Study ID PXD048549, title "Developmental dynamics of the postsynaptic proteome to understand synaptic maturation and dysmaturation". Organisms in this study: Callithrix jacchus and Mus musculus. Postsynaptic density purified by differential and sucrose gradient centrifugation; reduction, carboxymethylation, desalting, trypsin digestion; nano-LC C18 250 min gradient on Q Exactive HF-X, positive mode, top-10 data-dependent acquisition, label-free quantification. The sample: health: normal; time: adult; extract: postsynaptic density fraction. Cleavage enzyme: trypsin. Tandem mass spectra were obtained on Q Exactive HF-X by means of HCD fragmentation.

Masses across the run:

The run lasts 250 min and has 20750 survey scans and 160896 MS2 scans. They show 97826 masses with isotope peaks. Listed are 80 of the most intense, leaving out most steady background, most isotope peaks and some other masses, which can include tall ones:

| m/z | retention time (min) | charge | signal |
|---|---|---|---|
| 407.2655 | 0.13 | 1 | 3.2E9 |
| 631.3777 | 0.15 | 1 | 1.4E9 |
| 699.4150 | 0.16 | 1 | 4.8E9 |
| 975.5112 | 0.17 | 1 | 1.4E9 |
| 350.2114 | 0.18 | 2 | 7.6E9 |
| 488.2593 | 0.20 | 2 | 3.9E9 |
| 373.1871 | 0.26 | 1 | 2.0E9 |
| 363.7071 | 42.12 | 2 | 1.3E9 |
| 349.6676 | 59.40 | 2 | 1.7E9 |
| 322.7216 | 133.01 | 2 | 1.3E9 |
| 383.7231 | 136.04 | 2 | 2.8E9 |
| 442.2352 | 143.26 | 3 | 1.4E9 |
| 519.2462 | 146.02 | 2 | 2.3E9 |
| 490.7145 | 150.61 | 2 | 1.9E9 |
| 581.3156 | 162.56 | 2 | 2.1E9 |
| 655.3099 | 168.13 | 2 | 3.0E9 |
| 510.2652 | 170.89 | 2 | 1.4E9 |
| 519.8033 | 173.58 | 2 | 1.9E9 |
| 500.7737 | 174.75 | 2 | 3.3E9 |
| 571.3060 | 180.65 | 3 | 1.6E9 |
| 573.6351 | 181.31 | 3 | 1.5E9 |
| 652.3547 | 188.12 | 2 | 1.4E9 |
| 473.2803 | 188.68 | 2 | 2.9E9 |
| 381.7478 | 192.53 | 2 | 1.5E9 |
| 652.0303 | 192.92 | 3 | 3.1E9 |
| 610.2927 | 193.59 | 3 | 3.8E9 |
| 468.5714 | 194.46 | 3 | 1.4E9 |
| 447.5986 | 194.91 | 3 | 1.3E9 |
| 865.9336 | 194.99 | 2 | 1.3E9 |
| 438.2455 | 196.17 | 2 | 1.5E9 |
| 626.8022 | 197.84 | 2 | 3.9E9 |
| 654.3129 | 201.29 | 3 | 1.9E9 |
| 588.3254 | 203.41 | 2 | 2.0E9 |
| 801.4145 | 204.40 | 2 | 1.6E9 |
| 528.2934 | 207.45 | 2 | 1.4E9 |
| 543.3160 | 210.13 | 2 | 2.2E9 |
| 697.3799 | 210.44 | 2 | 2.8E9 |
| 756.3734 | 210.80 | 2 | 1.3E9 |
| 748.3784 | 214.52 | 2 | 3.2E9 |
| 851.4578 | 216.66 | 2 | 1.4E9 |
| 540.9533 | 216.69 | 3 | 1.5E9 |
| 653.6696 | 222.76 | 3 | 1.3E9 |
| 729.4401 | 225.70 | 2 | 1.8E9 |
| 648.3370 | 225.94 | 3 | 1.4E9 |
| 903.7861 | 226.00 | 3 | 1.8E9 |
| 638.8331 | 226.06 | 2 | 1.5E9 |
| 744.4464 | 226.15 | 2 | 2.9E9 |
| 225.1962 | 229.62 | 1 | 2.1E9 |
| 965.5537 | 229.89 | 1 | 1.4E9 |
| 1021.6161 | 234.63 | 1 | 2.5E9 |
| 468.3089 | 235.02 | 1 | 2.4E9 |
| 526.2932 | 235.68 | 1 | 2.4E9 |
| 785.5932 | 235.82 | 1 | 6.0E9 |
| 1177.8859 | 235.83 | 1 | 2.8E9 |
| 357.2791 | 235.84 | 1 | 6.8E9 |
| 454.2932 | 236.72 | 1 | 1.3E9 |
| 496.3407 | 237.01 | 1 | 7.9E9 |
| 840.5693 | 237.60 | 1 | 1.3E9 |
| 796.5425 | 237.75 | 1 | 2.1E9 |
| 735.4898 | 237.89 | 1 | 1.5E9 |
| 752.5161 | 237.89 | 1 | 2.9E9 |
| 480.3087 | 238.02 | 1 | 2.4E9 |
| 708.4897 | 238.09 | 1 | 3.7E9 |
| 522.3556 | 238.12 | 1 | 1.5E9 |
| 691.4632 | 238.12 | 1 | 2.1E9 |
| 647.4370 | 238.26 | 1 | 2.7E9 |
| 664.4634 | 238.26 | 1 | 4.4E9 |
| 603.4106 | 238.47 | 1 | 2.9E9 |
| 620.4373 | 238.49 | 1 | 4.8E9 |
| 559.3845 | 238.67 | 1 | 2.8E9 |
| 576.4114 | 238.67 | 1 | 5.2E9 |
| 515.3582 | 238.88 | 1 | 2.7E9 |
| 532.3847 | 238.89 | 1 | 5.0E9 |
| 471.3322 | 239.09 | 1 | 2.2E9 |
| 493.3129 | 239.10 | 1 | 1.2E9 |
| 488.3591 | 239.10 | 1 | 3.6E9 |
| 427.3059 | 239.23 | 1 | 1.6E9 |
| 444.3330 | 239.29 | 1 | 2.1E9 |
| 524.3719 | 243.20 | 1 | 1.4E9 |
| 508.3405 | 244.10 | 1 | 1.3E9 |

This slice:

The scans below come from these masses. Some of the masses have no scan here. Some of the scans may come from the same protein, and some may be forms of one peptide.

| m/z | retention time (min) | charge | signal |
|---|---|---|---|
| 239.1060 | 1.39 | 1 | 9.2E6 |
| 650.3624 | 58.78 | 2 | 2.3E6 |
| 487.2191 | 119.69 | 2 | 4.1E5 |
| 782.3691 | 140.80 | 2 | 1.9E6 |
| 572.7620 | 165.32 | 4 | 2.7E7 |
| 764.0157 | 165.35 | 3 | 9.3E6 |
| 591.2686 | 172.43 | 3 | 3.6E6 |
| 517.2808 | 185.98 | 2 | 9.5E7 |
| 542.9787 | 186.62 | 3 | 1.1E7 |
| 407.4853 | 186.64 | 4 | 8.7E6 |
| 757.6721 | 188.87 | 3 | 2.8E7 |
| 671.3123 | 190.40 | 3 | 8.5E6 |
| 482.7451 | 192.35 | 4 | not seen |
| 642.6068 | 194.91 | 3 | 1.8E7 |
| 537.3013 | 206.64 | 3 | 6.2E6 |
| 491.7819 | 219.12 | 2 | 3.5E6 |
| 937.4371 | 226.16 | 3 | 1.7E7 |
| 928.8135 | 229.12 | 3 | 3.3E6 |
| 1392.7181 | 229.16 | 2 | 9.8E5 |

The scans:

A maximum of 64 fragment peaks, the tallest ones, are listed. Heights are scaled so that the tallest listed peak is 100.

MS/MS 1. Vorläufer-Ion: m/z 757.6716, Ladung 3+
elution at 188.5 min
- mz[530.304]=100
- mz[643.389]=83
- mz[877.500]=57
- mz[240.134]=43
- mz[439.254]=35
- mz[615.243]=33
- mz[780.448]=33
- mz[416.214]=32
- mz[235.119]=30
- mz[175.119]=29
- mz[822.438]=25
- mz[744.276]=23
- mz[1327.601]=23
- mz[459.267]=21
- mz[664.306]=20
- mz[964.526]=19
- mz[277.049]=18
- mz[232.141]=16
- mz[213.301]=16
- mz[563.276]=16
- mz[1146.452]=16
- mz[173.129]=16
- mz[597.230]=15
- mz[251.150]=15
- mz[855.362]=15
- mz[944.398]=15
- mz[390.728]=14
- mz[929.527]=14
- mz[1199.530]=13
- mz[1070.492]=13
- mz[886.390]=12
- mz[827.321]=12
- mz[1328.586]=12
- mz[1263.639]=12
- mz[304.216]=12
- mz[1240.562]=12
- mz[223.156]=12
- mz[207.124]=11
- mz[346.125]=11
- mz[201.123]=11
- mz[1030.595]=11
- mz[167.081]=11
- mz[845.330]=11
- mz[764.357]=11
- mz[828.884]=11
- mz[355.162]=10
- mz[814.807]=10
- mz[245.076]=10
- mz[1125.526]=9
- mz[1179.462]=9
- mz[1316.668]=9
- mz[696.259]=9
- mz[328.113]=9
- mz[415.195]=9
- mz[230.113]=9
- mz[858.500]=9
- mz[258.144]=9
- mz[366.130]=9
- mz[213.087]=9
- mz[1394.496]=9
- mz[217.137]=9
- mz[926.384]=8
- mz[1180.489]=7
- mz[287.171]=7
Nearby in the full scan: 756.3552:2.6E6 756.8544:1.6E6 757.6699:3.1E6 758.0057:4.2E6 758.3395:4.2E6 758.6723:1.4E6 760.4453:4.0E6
Proposed peptide: [-17.0265]-QMEKDETVSDC[+58.0055]SPHIANIGR (prob. 0.99)
From: F-actin-capping protein subunit beta (CAPZB, A0A2R8N3V0)
Matched peaks:
- internal TV-CO, 173.129
- y1, 175.119
- internal TV, 201.123
- internal PH-CO, 207.124
- internal HI-CO, 223.156
- y2, 232.141
- internal PH, 235.119
- internal EK-H2O, 240.134
- internal DE, 245.076
- internal HI, 251.150
- internal EK, 258.144
- internal DC[+58.0055], 277.049
- internal DET-H2O, 328.113
- internal DET, 346.125
- y7++, 390.728
- y8++, 439.254
- y4, 459.267
- y5, 530.304
- y10++, 563.276
- b5-H2O, 597.230
- b5, 615.243
- y6, 643.389
- y12++, 664.306
- b6, 744.276
- y14++, 764.357
- y7, 780.448
- b14++, 814.807
- b7-H2O, 827.321
- y15++, 828.884
- b7, 845.330
- y8, 877.500
- y16++, 886.390
- b8-H2O, 926.384
- b8, 944.398
- y9, 964.526
- y10, 1125.526
- b10, 1146.452
- y11, 1240.562
- y12, 1327.601
- b12, 1394.496

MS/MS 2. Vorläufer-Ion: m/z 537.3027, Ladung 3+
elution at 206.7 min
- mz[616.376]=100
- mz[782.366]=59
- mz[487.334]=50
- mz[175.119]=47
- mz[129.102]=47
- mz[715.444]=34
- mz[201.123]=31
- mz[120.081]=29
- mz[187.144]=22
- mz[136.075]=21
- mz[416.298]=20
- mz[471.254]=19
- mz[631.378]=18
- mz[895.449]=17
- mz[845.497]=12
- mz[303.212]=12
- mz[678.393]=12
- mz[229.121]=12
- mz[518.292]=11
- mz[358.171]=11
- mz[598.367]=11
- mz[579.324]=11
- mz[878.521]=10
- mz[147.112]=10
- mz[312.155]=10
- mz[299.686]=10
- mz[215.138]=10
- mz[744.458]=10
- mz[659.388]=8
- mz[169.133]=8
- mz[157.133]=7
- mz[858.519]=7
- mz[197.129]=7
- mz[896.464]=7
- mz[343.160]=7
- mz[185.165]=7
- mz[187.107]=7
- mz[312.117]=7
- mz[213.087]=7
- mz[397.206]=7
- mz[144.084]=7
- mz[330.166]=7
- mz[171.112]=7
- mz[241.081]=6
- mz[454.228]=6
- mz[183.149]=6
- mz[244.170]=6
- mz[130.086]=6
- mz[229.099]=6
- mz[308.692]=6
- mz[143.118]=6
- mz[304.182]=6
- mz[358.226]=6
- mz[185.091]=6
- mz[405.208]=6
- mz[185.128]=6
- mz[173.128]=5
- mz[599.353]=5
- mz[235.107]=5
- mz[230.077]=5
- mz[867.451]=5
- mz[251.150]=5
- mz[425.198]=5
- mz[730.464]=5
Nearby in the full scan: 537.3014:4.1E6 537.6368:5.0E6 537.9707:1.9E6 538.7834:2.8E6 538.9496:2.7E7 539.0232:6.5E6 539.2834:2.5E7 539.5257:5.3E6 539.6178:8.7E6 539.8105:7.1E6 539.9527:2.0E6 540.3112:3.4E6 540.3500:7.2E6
Proposed peptide: [-17.0265]-QEALKNDLVEALKR (prob. 0.99)
From: F-actin-capping protein subunit beta (CAPZB, A0A2R8N3V0)
Matched peaks:
- internal AL-CO, 157.133
- y1, 175.119
- internal AL, 185.128
- a2, 213.087
- internal ND, 230.077
- b2, 241.081
- y4++, 244.170
- y5-H2O++, 299.686
- y2, 303.212
- y5++, 308.692
- b3, 312.117
- internal NDL, 343.160
- internal KND, 358.171
- y6++, 358.226
- a4, 397.206
- y3, 416.298
- b4, 425.198
- internal LKND, 471.254
- y4, 487.334
- y5-H2O, 598.367
- y5-NH3, 599.353
- y5, 616.376
- y6, 715.444
- b7, 782.366
- a8, 867.451
- b8, 895.449
Looks chimeric with: DLTLLITER (2+, m/z 537.31): b3 330.166, y3 405.208, y4 518.292, y5 631.378, y6 744.458

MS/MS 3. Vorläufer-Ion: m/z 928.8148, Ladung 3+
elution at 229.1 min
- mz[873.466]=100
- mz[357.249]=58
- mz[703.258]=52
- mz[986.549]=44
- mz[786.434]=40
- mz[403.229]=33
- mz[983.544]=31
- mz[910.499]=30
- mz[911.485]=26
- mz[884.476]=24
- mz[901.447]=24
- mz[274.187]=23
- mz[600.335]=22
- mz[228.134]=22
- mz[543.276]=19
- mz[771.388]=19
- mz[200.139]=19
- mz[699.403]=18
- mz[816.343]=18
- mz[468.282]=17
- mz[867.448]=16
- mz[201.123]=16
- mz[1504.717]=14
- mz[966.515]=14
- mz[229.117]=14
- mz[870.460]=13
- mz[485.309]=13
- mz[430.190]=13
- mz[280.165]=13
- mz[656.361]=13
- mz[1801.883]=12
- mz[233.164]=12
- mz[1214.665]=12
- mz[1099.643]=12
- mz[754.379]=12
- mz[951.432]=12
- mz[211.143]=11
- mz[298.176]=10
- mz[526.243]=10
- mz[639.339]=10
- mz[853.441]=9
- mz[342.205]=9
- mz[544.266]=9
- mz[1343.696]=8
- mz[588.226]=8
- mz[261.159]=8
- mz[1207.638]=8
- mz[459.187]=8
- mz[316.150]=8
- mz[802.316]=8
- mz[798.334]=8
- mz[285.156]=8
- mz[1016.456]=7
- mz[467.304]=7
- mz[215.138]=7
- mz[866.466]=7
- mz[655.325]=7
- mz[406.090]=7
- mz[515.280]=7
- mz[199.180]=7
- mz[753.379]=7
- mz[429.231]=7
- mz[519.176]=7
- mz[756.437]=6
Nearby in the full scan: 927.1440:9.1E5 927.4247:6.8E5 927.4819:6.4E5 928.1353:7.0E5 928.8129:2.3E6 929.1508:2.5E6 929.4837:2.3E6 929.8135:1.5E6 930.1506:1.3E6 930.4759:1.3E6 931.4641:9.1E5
Proposed peptide: NLSDLIDLVPSLC[+58.0055]EDLLSSVDQPLK (prob. 0.99)
From: F-actin-capping protein subunit beta (CAPZB, A0A2R8N3V0)
Matched peaks:
- a2, 200.139
- internal LS, 201.123
- internal PL, 211.143
- b2, 228.134
- internal DL, 229.117
- internal PSL-H2O, 280.165
- internal PSL, 298.176
- internal LSD, 316.150
- internal DLI, 342.205
- y3, 357.249
- internal C[+58.0055]ED, 406.090
- internal LSDL, 429.231
- b4, 430.190
- internal PSLC[+58.0055], 459.187
- y4-NH3, 468.282
- y4, 485.309
- a5, 515.280
- internal LC[+58.0055]ED, 519.176
- b5, 543.276
- y5, 600.335
- b6-NH3, 639.339
- b6, 656.361
- y6, 699.403
- internal PSLC[+58.0055]ED, 703.258
- b7-H2O, 753.379
- b7, 771.388
- y7, 786.434
- b8-H2O, 866.466
- b8-NH3, 867.448
- y8, 873.466
- b8, 884.476
- y16++, 901.447
- b9-NH3, 966.515
- b9, 983.544
- y9, 986.549
- y10, 1099.643
- y11, 1214.665
- y12, 1343.696
- y13, 1504.717
- y16, 1801.883

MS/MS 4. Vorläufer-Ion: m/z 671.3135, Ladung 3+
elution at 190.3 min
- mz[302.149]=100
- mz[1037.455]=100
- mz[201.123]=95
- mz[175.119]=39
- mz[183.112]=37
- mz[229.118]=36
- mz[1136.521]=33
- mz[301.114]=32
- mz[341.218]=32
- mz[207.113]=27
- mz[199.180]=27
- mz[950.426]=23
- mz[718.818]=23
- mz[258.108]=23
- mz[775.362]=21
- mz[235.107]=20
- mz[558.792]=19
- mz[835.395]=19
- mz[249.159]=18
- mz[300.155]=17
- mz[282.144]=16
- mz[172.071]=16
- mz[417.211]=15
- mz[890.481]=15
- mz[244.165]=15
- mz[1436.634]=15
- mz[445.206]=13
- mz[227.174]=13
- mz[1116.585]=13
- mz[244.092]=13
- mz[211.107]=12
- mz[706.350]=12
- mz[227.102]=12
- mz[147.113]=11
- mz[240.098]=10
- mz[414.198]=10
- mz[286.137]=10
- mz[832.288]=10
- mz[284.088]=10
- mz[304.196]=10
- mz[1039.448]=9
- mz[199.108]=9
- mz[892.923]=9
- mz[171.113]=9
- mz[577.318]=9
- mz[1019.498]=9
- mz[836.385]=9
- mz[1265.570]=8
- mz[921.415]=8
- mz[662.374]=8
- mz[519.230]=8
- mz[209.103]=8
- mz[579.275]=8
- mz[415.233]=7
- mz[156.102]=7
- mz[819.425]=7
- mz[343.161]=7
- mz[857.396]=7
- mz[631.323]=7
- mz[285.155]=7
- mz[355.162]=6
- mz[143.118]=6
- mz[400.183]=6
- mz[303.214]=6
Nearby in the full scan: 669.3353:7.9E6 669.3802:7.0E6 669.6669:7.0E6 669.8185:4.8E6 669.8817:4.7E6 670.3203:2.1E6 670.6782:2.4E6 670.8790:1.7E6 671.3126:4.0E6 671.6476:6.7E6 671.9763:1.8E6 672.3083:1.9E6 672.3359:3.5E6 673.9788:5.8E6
Proposed peptide: EVAYLGNEVSDEEC[+58.0055]LKR (prob. 0.99)
From: N-acylneuraminate cytidylyltransferase (CMAS, U3EIZ5)
Matched peaks:
- internal VA-CO, 143.118
- internal VA, 171.113
- internal GN, 172.071
- y1, 175.119
- a2, 201.123
- internal AY-CO, 207.113
- b2-H2O, 211.107
- b2, 229.118
- internal AY, 235.107
- internal NE, 244.092
- b3-H2O, 282.144
- internal LGN, 285.155
- b3, 300.155
- internal GNE, 301.114
- y2, 303.214
- internal NEV, 343.161
- internal GNEV, 400.183
- internal LGNE, 414.198
- b4-H2O, 445.206
- y8++, 519.230
- y4, 577.318
- y5, 706.350
- y12++, 718.818
- y13++, 775.362
- y6, 835.395
- y7, 950.426
- y8, 1037.455
- y9, 1136.521
- y10, 1265.570
- y12, 1436.634

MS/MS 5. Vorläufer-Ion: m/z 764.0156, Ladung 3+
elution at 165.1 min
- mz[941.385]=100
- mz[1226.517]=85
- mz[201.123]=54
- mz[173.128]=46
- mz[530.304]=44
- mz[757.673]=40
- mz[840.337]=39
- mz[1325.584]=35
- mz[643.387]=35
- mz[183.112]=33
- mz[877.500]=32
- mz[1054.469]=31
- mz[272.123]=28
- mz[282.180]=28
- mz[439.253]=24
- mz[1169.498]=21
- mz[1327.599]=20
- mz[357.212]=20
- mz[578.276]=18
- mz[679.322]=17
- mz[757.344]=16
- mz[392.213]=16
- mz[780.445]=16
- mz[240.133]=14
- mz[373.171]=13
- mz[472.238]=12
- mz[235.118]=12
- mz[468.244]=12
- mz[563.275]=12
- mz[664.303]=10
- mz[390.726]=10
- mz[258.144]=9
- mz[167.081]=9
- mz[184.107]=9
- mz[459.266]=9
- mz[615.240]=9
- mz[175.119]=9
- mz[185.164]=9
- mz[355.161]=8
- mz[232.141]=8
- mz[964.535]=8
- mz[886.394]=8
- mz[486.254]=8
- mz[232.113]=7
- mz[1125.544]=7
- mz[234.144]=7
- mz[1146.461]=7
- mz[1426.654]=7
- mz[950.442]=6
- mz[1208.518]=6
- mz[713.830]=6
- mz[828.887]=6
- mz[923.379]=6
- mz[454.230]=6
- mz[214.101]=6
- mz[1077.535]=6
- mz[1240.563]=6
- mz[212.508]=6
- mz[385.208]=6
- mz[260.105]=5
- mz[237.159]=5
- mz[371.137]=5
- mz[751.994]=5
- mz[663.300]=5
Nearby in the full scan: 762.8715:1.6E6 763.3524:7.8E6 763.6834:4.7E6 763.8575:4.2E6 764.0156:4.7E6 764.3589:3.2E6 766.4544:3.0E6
Proposed peptide: QMEKDETVSDC[+58.0055]SPHIANIGR selected as M+2 (prob. 0.99)
From: F-actin-capping protein subunit beta (CAPZB, A0A2R8N3V0)
Matched peaks:
- y1, 175.119
- a2, 232.113
- y2, 232.141
- b2, 260.105
- internal EKD-H2O, 355.161
- b3-H2O, 371.137
- internal EKD, 373.171
- y7++, 390.726
- y8++, 439.253
- y4, 459.266
- y5, 530.304
- y10++, 563.275
- b5-NH3, 615.240
- y6, 643.387
- y12++, 664.303
- y13++, 713.830
- parent-H2O+++, 757.344
- parent-NH3+++, 757.673
- y7, 780.445
- y15++, 828.887
- y8, 877.500
- y16++, 886.394
- y17++, 950.442
- y9, 964.535
- y10, 1125.544
- b10-NH3, 1146.461
- y11, 1240.563
- y12, 1327.599
- y13, 1426.654

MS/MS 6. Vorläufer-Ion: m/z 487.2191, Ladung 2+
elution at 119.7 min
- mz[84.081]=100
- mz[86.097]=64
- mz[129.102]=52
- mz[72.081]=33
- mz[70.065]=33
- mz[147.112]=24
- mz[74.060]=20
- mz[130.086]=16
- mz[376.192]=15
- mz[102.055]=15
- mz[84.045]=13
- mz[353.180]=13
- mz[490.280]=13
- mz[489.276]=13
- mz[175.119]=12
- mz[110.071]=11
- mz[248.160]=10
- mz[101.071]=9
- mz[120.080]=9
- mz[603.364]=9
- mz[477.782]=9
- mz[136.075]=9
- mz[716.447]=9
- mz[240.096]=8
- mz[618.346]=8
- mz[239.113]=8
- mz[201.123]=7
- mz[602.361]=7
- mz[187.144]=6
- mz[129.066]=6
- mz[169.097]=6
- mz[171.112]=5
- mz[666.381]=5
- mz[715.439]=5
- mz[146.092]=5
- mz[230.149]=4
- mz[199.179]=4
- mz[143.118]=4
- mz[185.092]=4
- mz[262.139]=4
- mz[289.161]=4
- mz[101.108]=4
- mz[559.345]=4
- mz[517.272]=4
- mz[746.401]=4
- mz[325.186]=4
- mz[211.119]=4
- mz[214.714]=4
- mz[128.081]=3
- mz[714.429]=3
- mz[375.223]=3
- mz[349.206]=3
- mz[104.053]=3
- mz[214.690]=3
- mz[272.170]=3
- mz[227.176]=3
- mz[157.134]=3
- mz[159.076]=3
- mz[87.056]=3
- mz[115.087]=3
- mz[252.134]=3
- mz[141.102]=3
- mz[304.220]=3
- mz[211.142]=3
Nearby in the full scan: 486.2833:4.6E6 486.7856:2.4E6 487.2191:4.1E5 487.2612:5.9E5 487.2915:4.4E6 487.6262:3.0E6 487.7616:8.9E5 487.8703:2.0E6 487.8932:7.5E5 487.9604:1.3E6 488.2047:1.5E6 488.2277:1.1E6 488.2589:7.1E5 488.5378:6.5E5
Proposed peptide: unassigned

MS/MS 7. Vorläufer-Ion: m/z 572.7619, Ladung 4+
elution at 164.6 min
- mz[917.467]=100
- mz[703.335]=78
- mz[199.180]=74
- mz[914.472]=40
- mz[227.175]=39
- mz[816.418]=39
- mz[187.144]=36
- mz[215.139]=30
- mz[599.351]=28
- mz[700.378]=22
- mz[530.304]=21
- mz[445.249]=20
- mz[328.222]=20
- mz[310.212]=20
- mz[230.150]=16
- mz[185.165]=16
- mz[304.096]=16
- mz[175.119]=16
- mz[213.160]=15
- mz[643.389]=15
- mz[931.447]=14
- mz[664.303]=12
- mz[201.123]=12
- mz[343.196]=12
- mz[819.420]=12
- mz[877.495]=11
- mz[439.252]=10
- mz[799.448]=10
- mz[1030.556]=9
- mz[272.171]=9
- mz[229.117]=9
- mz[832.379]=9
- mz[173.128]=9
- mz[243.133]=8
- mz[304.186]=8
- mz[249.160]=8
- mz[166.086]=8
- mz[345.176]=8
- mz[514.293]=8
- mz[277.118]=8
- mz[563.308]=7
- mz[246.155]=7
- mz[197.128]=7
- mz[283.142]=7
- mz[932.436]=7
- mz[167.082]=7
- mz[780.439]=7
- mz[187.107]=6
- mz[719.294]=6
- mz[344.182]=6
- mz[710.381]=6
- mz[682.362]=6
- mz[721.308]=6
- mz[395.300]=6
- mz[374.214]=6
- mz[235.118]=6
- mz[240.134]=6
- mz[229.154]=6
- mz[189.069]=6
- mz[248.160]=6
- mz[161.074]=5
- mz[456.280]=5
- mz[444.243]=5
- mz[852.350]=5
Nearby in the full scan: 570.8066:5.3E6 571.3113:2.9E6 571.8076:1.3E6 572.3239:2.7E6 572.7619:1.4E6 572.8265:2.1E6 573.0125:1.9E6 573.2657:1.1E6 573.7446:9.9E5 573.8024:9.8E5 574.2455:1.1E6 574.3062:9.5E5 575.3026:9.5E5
Compared with scan 1, the neutral mass is about 17.03 Da heavier. Recurring here: that scan's y1, y5, y6, y7, y8, y8++ and y12++.
Proposed peptide: QMEKDETVSDC[+58.0055]SPHIANIGR (prob. 0.90)
From: F-actin-capping protein subunit beta (CAPZB, A0A2R8N3V0)
Matched peaks:
- y1, 175.119
- y8++, 439.252
- y5, 530.304
- y6, 643.389
- y12++, 664.303
- y7, 780.439
- y8, 877.495

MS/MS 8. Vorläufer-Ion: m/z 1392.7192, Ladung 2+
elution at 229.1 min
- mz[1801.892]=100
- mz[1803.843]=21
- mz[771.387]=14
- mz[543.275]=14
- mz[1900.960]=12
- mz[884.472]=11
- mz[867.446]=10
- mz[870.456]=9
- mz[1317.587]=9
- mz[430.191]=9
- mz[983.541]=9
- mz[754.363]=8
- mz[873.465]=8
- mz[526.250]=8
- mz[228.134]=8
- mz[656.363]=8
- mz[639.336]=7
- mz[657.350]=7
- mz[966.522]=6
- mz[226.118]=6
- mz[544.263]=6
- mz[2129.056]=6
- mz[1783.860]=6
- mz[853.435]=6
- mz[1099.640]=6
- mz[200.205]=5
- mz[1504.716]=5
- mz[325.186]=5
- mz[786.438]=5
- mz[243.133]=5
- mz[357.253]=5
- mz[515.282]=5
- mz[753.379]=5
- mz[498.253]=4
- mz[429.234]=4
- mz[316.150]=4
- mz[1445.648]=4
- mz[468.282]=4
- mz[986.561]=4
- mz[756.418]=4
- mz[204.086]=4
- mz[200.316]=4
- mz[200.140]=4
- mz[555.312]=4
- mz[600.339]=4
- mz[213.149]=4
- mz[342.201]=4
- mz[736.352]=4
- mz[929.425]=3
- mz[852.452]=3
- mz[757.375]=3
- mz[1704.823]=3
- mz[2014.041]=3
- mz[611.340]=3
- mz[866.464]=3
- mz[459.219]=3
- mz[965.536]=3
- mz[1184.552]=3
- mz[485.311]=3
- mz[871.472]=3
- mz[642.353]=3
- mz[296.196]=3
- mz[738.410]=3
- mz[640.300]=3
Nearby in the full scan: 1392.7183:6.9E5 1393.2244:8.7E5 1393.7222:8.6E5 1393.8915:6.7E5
Same neutral mass as scan 3, in a different charge state and at about the same time. The peaks in common include that scan's y4, y5, y7, y8, y9, y10, y13 and y16.
Proposed peptide: NLSDLIDLVPSLC[+58.0055]EDLLSSVDQPLK (prob. 0.99)
From: F-actin-capping protein subunit beta (CAPZB, A0A2R8N3V0)
Matched peaks:
- a2, 200.140
- internal QP, 226.118
- b2, 228.134
- internal LSD, 316.150
- internal DLI, 342.201
- y3, 357.253
- internal LSDL, 429.234
- b4, 430.191
- y4-NH3, 468.282
- y4, 485.311
- a5, 515.282
- b5-NH3, 526.250
- b5, 543.275
- y5, 600.339
- b6-NH3, 639.336
- b6, 656.363
- b7-H2O, 753.379
- b7-NH3, 754.363
- b7, 771.387
- y7, 786.438
- b8-H2O, 866.464
- b8-NH3, 867.446
- y8, 873.465
- b8, 884.472
- b9-H2O, 965.536
- b9-NH3, 966.522
- b9, 983.541
- y9, 986.561
- y10, 1099.640
- y13, 1504.716
- y15, 1704.823
- y16-H2O, 1783.860
- y16, 1801.892
- y17, 1900.960
- y18, 2014.041
- y19, 2129.056

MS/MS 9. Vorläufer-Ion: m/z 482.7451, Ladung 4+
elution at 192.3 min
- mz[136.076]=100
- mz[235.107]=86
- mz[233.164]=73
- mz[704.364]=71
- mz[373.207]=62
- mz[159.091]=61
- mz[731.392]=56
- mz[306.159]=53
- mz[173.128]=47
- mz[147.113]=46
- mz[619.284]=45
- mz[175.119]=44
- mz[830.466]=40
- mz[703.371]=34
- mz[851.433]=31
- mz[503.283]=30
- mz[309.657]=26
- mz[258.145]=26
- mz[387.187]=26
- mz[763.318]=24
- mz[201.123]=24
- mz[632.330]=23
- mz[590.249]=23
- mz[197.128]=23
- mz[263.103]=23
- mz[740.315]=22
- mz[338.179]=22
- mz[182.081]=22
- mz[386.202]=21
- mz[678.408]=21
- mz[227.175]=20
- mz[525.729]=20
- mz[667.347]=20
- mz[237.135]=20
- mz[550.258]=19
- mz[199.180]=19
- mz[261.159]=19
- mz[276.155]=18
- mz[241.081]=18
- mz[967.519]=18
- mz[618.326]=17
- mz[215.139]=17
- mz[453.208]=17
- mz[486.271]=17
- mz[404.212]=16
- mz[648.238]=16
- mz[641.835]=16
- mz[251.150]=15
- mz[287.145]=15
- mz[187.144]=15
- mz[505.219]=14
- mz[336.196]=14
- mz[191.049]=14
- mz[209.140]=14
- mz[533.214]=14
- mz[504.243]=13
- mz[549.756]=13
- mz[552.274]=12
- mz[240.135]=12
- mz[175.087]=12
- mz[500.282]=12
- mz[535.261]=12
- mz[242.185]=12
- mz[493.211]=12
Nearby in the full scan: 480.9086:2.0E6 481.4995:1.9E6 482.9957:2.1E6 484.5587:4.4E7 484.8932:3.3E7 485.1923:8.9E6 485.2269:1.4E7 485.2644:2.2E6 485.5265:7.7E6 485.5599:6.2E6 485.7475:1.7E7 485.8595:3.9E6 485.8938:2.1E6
Proposed peptide: IKGC[+58.0055]WDSIHVVEVQEK (prob. 0.99)
From: F-actin-capping protein subunit beta (CAPZB, A0A2R8N3V0)
Matched peaks:
- y1, 147.113
- imm W, 159.091
- b2, 242.185
- y2-H2O, 258.145
- y2, 276.155
- internal SIH, 338.179
- y3-H2O, 386.202
- y3-NH3, 387.187
- y3, 404.212
- internal DSIH, 453.208
- y4, 503.283
- internal KGC[+58.0055]W, 533.214
- b9++, 549.756
- y5, 632.330
- y11++, 641.835
- y6, 731.392
- y7, 830.466
- y8, 967.519

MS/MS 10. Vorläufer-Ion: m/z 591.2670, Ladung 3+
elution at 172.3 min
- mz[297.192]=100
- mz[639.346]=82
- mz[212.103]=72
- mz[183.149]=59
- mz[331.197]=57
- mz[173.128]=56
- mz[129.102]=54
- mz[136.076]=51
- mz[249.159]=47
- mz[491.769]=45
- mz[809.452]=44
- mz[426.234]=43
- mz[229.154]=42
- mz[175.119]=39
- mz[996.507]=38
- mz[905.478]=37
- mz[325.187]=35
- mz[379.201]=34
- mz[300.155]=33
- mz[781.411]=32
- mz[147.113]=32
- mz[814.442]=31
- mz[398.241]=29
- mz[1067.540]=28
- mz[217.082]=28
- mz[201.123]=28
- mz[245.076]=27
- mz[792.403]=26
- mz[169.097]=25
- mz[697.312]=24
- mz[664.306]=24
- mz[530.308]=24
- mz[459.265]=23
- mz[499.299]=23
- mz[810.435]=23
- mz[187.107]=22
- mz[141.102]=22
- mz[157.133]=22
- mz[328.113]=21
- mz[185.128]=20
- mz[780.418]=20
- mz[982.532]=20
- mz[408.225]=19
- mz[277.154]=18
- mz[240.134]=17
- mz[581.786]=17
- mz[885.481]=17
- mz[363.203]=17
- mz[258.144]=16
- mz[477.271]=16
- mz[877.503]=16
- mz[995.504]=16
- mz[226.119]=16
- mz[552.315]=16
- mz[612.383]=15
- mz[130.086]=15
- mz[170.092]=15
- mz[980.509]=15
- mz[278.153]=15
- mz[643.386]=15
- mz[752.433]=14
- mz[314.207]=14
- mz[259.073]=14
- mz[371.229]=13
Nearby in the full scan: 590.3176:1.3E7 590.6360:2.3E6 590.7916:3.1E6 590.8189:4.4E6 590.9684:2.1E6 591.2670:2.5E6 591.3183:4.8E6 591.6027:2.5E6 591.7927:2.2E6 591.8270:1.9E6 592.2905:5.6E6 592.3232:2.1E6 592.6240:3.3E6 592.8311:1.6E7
Relative to scan 7, the neutral mass is about 516.24 Da lighter. The peaks in common include that scan's y1, y5, y6, y8 and y12++.
Proposed peptide: DETVSDC[+58.0055]SPHIANIGR (prob. 0.90)
From: F-actin-capping protein subunit beta (CAPZB, A0A2R8N3V0)
Matched peaks:
- y1, 175.119
- a2, 217.082
- b2, 245.076
- b3-H2O, 328.113
- y4, 459.265
- y5, 530.308
- y6, 643.386
- y12++, 664.306
- y8, 877.503
Looks chimeric with: KDAMTAQNTGISTLYR (3+, m/z 590.63): y4 552.315, y5 639.346, y6 752.433, y7 809.452

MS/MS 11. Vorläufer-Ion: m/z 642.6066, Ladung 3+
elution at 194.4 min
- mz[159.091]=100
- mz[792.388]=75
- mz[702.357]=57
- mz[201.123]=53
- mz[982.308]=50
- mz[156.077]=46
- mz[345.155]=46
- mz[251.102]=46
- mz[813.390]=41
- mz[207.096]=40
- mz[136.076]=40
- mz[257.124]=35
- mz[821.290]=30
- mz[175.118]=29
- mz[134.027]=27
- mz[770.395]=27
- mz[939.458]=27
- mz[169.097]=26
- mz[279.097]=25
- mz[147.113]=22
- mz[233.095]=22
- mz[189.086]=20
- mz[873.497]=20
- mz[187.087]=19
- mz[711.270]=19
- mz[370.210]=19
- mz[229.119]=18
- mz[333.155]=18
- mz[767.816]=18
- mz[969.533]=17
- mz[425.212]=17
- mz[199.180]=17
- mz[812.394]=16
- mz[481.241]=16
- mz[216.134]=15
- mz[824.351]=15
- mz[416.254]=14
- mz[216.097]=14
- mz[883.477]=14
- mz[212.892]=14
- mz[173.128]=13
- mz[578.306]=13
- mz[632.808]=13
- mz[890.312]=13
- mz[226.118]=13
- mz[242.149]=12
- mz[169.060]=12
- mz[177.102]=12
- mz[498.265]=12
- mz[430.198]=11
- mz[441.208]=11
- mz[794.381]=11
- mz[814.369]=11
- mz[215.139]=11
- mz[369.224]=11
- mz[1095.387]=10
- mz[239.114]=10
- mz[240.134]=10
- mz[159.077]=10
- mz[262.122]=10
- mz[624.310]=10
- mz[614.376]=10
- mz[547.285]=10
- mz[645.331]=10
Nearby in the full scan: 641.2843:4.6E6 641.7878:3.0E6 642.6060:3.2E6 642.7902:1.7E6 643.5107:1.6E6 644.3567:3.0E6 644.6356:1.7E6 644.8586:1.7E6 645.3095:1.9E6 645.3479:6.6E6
Proposed peptide: DYLLC[+58.0055]DYNRDGDSYR (prob. 0.90)
From: F-actin-capping protein subunit beta (CAPZB, A0A2R8N3V0)
Matched peaks:
- imm Y, 136.076
- y1, 175.118
- a2, 251.102
- b2, 279.097
- y3, 425.212
- y11++, 711.270
- y12++, 767.816
- y13++, 824.351

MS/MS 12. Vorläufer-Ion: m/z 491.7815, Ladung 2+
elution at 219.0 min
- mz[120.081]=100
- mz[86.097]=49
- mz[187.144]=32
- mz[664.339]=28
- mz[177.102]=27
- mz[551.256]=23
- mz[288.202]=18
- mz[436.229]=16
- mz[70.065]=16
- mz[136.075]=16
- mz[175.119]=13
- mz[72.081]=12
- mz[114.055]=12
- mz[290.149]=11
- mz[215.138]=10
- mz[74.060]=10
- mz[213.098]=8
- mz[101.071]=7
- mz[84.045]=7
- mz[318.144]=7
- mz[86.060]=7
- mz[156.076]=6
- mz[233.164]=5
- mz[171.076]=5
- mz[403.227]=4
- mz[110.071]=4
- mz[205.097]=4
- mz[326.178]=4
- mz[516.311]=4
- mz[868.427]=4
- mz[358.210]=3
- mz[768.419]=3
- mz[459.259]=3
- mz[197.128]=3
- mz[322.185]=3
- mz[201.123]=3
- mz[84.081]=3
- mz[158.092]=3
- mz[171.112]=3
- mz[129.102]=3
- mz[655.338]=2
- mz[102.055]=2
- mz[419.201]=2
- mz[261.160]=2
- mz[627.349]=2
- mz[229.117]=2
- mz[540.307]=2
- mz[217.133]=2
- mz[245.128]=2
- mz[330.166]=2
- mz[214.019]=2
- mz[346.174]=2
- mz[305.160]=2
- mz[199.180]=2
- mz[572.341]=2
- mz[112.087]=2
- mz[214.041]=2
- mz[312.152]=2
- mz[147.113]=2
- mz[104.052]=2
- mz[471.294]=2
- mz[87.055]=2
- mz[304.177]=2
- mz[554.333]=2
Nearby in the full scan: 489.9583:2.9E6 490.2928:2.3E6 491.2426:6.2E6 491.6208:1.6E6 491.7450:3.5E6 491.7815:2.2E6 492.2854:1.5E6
Proposed peptide: TLLDTLLGH (prob. 0.80); alternatively something else (prob. 0.20)
From: Protocadherin 1 (PCDH1, F6QZS4), if the peptide is right
Matched peaks:
- a1, 74.060
- imm L/I, 86.097
- imm H, 110.071
- y1, 156.076
- a2, 187.144
- b2-H2O, 197.128
- y2, 213.098
- b2, 215.138
- internal LDT-H2O, 312.152
- y3, 326.178
- internal LDT, 330.166
- y5, 540.307
- y6, 655.338
- y7, 768.419

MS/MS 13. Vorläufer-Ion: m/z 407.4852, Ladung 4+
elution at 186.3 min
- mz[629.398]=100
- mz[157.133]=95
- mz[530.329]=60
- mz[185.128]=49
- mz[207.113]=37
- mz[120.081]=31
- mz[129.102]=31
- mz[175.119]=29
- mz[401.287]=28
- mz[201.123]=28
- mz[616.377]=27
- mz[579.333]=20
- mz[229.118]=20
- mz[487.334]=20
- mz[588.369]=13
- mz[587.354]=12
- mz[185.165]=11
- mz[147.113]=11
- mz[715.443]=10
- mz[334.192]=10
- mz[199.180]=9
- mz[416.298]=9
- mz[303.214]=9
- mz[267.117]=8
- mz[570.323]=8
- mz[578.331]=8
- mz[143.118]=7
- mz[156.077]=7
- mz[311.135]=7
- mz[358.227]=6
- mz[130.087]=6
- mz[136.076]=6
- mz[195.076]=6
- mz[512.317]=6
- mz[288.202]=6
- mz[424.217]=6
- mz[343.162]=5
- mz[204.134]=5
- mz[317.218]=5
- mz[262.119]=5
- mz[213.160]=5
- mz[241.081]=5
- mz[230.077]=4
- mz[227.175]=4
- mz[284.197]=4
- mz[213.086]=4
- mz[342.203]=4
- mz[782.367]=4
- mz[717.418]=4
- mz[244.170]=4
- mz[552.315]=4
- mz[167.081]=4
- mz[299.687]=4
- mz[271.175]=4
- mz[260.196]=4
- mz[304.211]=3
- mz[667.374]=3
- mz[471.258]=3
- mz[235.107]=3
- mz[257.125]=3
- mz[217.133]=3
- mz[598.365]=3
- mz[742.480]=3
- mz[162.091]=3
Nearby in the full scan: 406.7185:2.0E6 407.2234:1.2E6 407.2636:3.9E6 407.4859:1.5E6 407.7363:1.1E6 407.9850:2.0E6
Against scan 2, this peptide measures about 17.03 Da heavier. Shared peaks include scan 2's y1, y2, y3, y4, y4++, y5, y6 and y6++.
Proposed peptide: QEALKNDLVEALKR (prob. 0.99)
From: F-actin-capping protein subunit beta (CAPZB, A0A2R8N3V0)
Matched peaks:
- y1, 175.119
- b2-NH3, 241.081
- y4++, 244.170
- y5-H2O++, 299.687
- y2, 303.214
- b3-H2O, 311.135
- y6++, 358.227
- y3, 416.298
- b4-H2O, 424.217
- y4, 487.334
- b5-H2O, 552.315
- b5, 570.323
- y5-H2O, 598.365
- y5, 616.377
- y6, 715.443
- b7-NH3, 782.367

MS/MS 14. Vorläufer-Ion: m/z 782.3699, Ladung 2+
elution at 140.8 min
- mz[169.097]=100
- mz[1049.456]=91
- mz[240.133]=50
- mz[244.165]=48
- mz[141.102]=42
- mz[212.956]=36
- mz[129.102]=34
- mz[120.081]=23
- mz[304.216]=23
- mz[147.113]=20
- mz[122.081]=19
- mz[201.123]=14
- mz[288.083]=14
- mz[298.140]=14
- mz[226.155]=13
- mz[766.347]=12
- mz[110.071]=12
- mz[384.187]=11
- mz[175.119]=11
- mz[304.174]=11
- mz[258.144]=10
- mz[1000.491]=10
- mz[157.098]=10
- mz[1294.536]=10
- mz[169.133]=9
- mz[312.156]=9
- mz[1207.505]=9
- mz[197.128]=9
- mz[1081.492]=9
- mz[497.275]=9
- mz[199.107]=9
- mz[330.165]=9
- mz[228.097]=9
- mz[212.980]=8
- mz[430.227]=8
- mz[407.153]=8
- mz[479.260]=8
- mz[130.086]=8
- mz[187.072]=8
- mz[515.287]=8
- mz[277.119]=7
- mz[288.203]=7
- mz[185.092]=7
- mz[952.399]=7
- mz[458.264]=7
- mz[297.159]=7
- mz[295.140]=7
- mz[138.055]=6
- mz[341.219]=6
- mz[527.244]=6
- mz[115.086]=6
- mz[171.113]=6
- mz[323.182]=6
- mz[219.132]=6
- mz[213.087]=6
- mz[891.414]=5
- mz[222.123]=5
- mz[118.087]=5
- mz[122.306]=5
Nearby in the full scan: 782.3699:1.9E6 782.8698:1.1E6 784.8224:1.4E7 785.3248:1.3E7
Proposed peptide: VGLSSAPADAC[+58.0055]STAQK (prob. 0.90)
From: N-acylneuraminate cytidylyltransferase (CMAS, U3EIZ5)
Matched peaks:
- a2, 129.102
- y1-NH3, 130.086
- y1, 147.113
- b2, 157.098
- internal APA, 240.133
- y2-NH3, 258.144
- y4-NH3, 430.227
- b6-H2O, 497.275
- b6, 515.287
- y7, 766.347
- y9, 952.399
- y10, 1049.456
- y12, 1207.505
- y13, 1294.536

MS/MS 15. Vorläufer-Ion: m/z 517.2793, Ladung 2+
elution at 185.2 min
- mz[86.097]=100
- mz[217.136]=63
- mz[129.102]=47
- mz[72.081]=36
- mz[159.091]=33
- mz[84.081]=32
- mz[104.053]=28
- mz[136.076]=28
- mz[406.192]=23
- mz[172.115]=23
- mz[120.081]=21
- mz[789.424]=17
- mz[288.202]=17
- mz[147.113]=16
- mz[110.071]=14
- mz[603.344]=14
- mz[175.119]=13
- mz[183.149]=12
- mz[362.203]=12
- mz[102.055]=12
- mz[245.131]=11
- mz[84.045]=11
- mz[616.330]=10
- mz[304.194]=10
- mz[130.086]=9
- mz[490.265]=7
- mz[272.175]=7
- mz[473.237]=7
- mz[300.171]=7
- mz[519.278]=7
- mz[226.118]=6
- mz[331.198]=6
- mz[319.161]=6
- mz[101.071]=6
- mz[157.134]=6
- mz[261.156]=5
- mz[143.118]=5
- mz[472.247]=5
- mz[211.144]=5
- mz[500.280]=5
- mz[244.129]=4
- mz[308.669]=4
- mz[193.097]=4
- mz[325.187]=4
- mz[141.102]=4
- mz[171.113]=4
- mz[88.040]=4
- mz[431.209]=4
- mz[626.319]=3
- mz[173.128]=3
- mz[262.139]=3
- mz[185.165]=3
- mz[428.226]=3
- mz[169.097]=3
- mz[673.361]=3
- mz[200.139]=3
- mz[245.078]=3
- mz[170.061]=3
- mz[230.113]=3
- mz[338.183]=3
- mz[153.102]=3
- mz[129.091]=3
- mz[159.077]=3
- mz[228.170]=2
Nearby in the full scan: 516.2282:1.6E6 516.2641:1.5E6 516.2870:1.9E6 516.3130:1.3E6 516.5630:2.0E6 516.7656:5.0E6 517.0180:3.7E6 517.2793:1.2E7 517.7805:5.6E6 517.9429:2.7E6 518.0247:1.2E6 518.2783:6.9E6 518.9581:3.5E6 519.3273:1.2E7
Proposed peptide: MLWLQTNK (prob. 0.99)
From: F-actin-capping protein subunit beta (CAPZB, A0A2R8N3V0)
Matched peaks:
- imm Q-NH3, 84.045
- imm K-NH3, 84.081
- imm L/I, 86.097
- imm Q, 101.071
- imm M, 104.053
- y1-H2O, 129.102
- y1-NH3, 130.086
- y1, 147.113
- imm W, 159.091
- a2, 217.136
- internal QT, 230.113
- y2-NH3, 244.129
- b2, 245.131
- y2, 261.156
- internal LW-CO, 272.175
- internal LW, 300.171
- y3, 362.203
- internal WLQ, 428.226
- b3, 431.209
- y4-H2O, 472.247
- y4-NH3, 473.237
- y4, 490.265
- y5, 603.344
- y6, 789.424

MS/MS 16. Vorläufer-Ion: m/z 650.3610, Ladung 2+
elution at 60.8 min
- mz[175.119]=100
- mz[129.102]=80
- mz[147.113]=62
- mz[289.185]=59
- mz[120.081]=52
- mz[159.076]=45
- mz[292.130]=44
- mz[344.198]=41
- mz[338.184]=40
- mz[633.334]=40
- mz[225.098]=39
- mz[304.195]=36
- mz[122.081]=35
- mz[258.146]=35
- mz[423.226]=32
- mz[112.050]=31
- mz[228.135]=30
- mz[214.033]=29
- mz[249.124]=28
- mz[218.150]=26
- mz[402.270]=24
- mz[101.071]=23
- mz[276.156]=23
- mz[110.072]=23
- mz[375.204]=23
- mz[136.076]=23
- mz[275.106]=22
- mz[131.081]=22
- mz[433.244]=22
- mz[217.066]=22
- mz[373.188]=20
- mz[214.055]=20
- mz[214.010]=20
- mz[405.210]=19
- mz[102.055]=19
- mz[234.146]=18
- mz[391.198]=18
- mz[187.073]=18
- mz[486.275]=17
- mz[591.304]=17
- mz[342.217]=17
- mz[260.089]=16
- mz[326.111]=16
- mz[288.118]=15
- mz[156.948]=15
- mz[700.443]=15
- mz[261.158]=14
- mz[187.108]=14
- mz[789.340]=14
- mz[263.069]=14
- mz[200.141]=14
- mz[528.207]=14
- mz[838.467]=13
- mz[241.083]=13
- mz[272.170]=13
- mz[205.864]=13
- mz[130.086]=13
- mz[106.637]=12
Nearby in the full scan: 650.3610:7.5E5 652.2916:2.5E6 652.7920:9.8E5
Proposed peptide: no confident match

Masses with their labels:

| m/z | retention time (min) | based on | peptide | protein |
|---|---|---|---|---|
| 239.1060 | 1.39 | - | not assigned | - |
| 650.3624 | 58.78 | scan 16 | not assigned | - |
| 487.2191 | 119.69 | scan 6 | not assigned | - |
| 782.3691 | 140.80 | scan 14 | VGLSSAPADAC[+58.0055]STAQK | CMAS |
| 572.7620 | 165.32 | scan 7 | QMEKDETVSDC[+58.0055]SPHIANIGR | CAPZB |
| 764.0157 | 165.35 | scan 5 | QMEKDETVSDC[+58.0055]SPHIANIGR selected as M+2 | CAPZB |
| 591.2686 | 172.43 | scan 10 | DETVSDC[+58.0055]SPHIANIGR | CAPZB |
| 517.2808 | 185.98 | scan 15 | MLWLQTNK | CAPZB |
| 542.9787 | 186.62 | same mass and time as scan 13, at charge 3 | QEALKNDLVEALKR | CAPZB |
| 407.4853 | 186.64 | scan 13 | QEALKNDLVEALKR | CAPZB |
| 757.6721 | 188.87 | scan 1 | [-17.0265]-QMEKDETVSDC[+58.0055]SPHIANIGR | CAPZB |
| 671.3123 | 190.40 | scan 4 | EVAYLGNEVSDEEC[+58.0055]LKR | CMAS |
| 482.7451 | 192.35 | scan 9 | IKGC[+58.0055]WDSIHVVEVQEK | CAPZB |
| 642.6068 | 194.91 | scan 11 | DYLLC[+58.0055]DYNRDGDSYR | CAPZB |
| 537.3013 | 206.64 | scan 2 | [-17.0265]-QEALKNDLVEALKR | CAPZB |
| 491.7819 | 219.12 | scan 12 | TLLDTLLGH (uncertain) | PCDH1, if the peptide is right |
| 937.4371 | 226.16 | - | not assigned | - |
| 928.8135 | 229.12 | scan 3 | NLSDLIDLVPSLC[+58.0055]EDLLSSVDQPLK | CAPZB |
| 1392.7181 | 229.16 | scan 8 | NLSDLIDLVPSLC[+58.0055]EDLLSSVDQPLK | CAPZB |

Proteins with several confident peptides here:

- Scans 1, 2, 3, 5, 7, 8, 9, 10, 11, 13 and 15: 7 peptides of F-actin-capping protein subunit beta (CAPZB, A0A2R8N3V0). These scans cover residues 53-77, 87-101, 173-188, 203-210, 225-244 and 284-297 of its 301 residues.
- Scans 4 and 14: 2 peptides of N-acylneuraminate cytidylyltransferase (CMAS, U3EIZ5). These scans cover residues 367-399 of its 434 residues.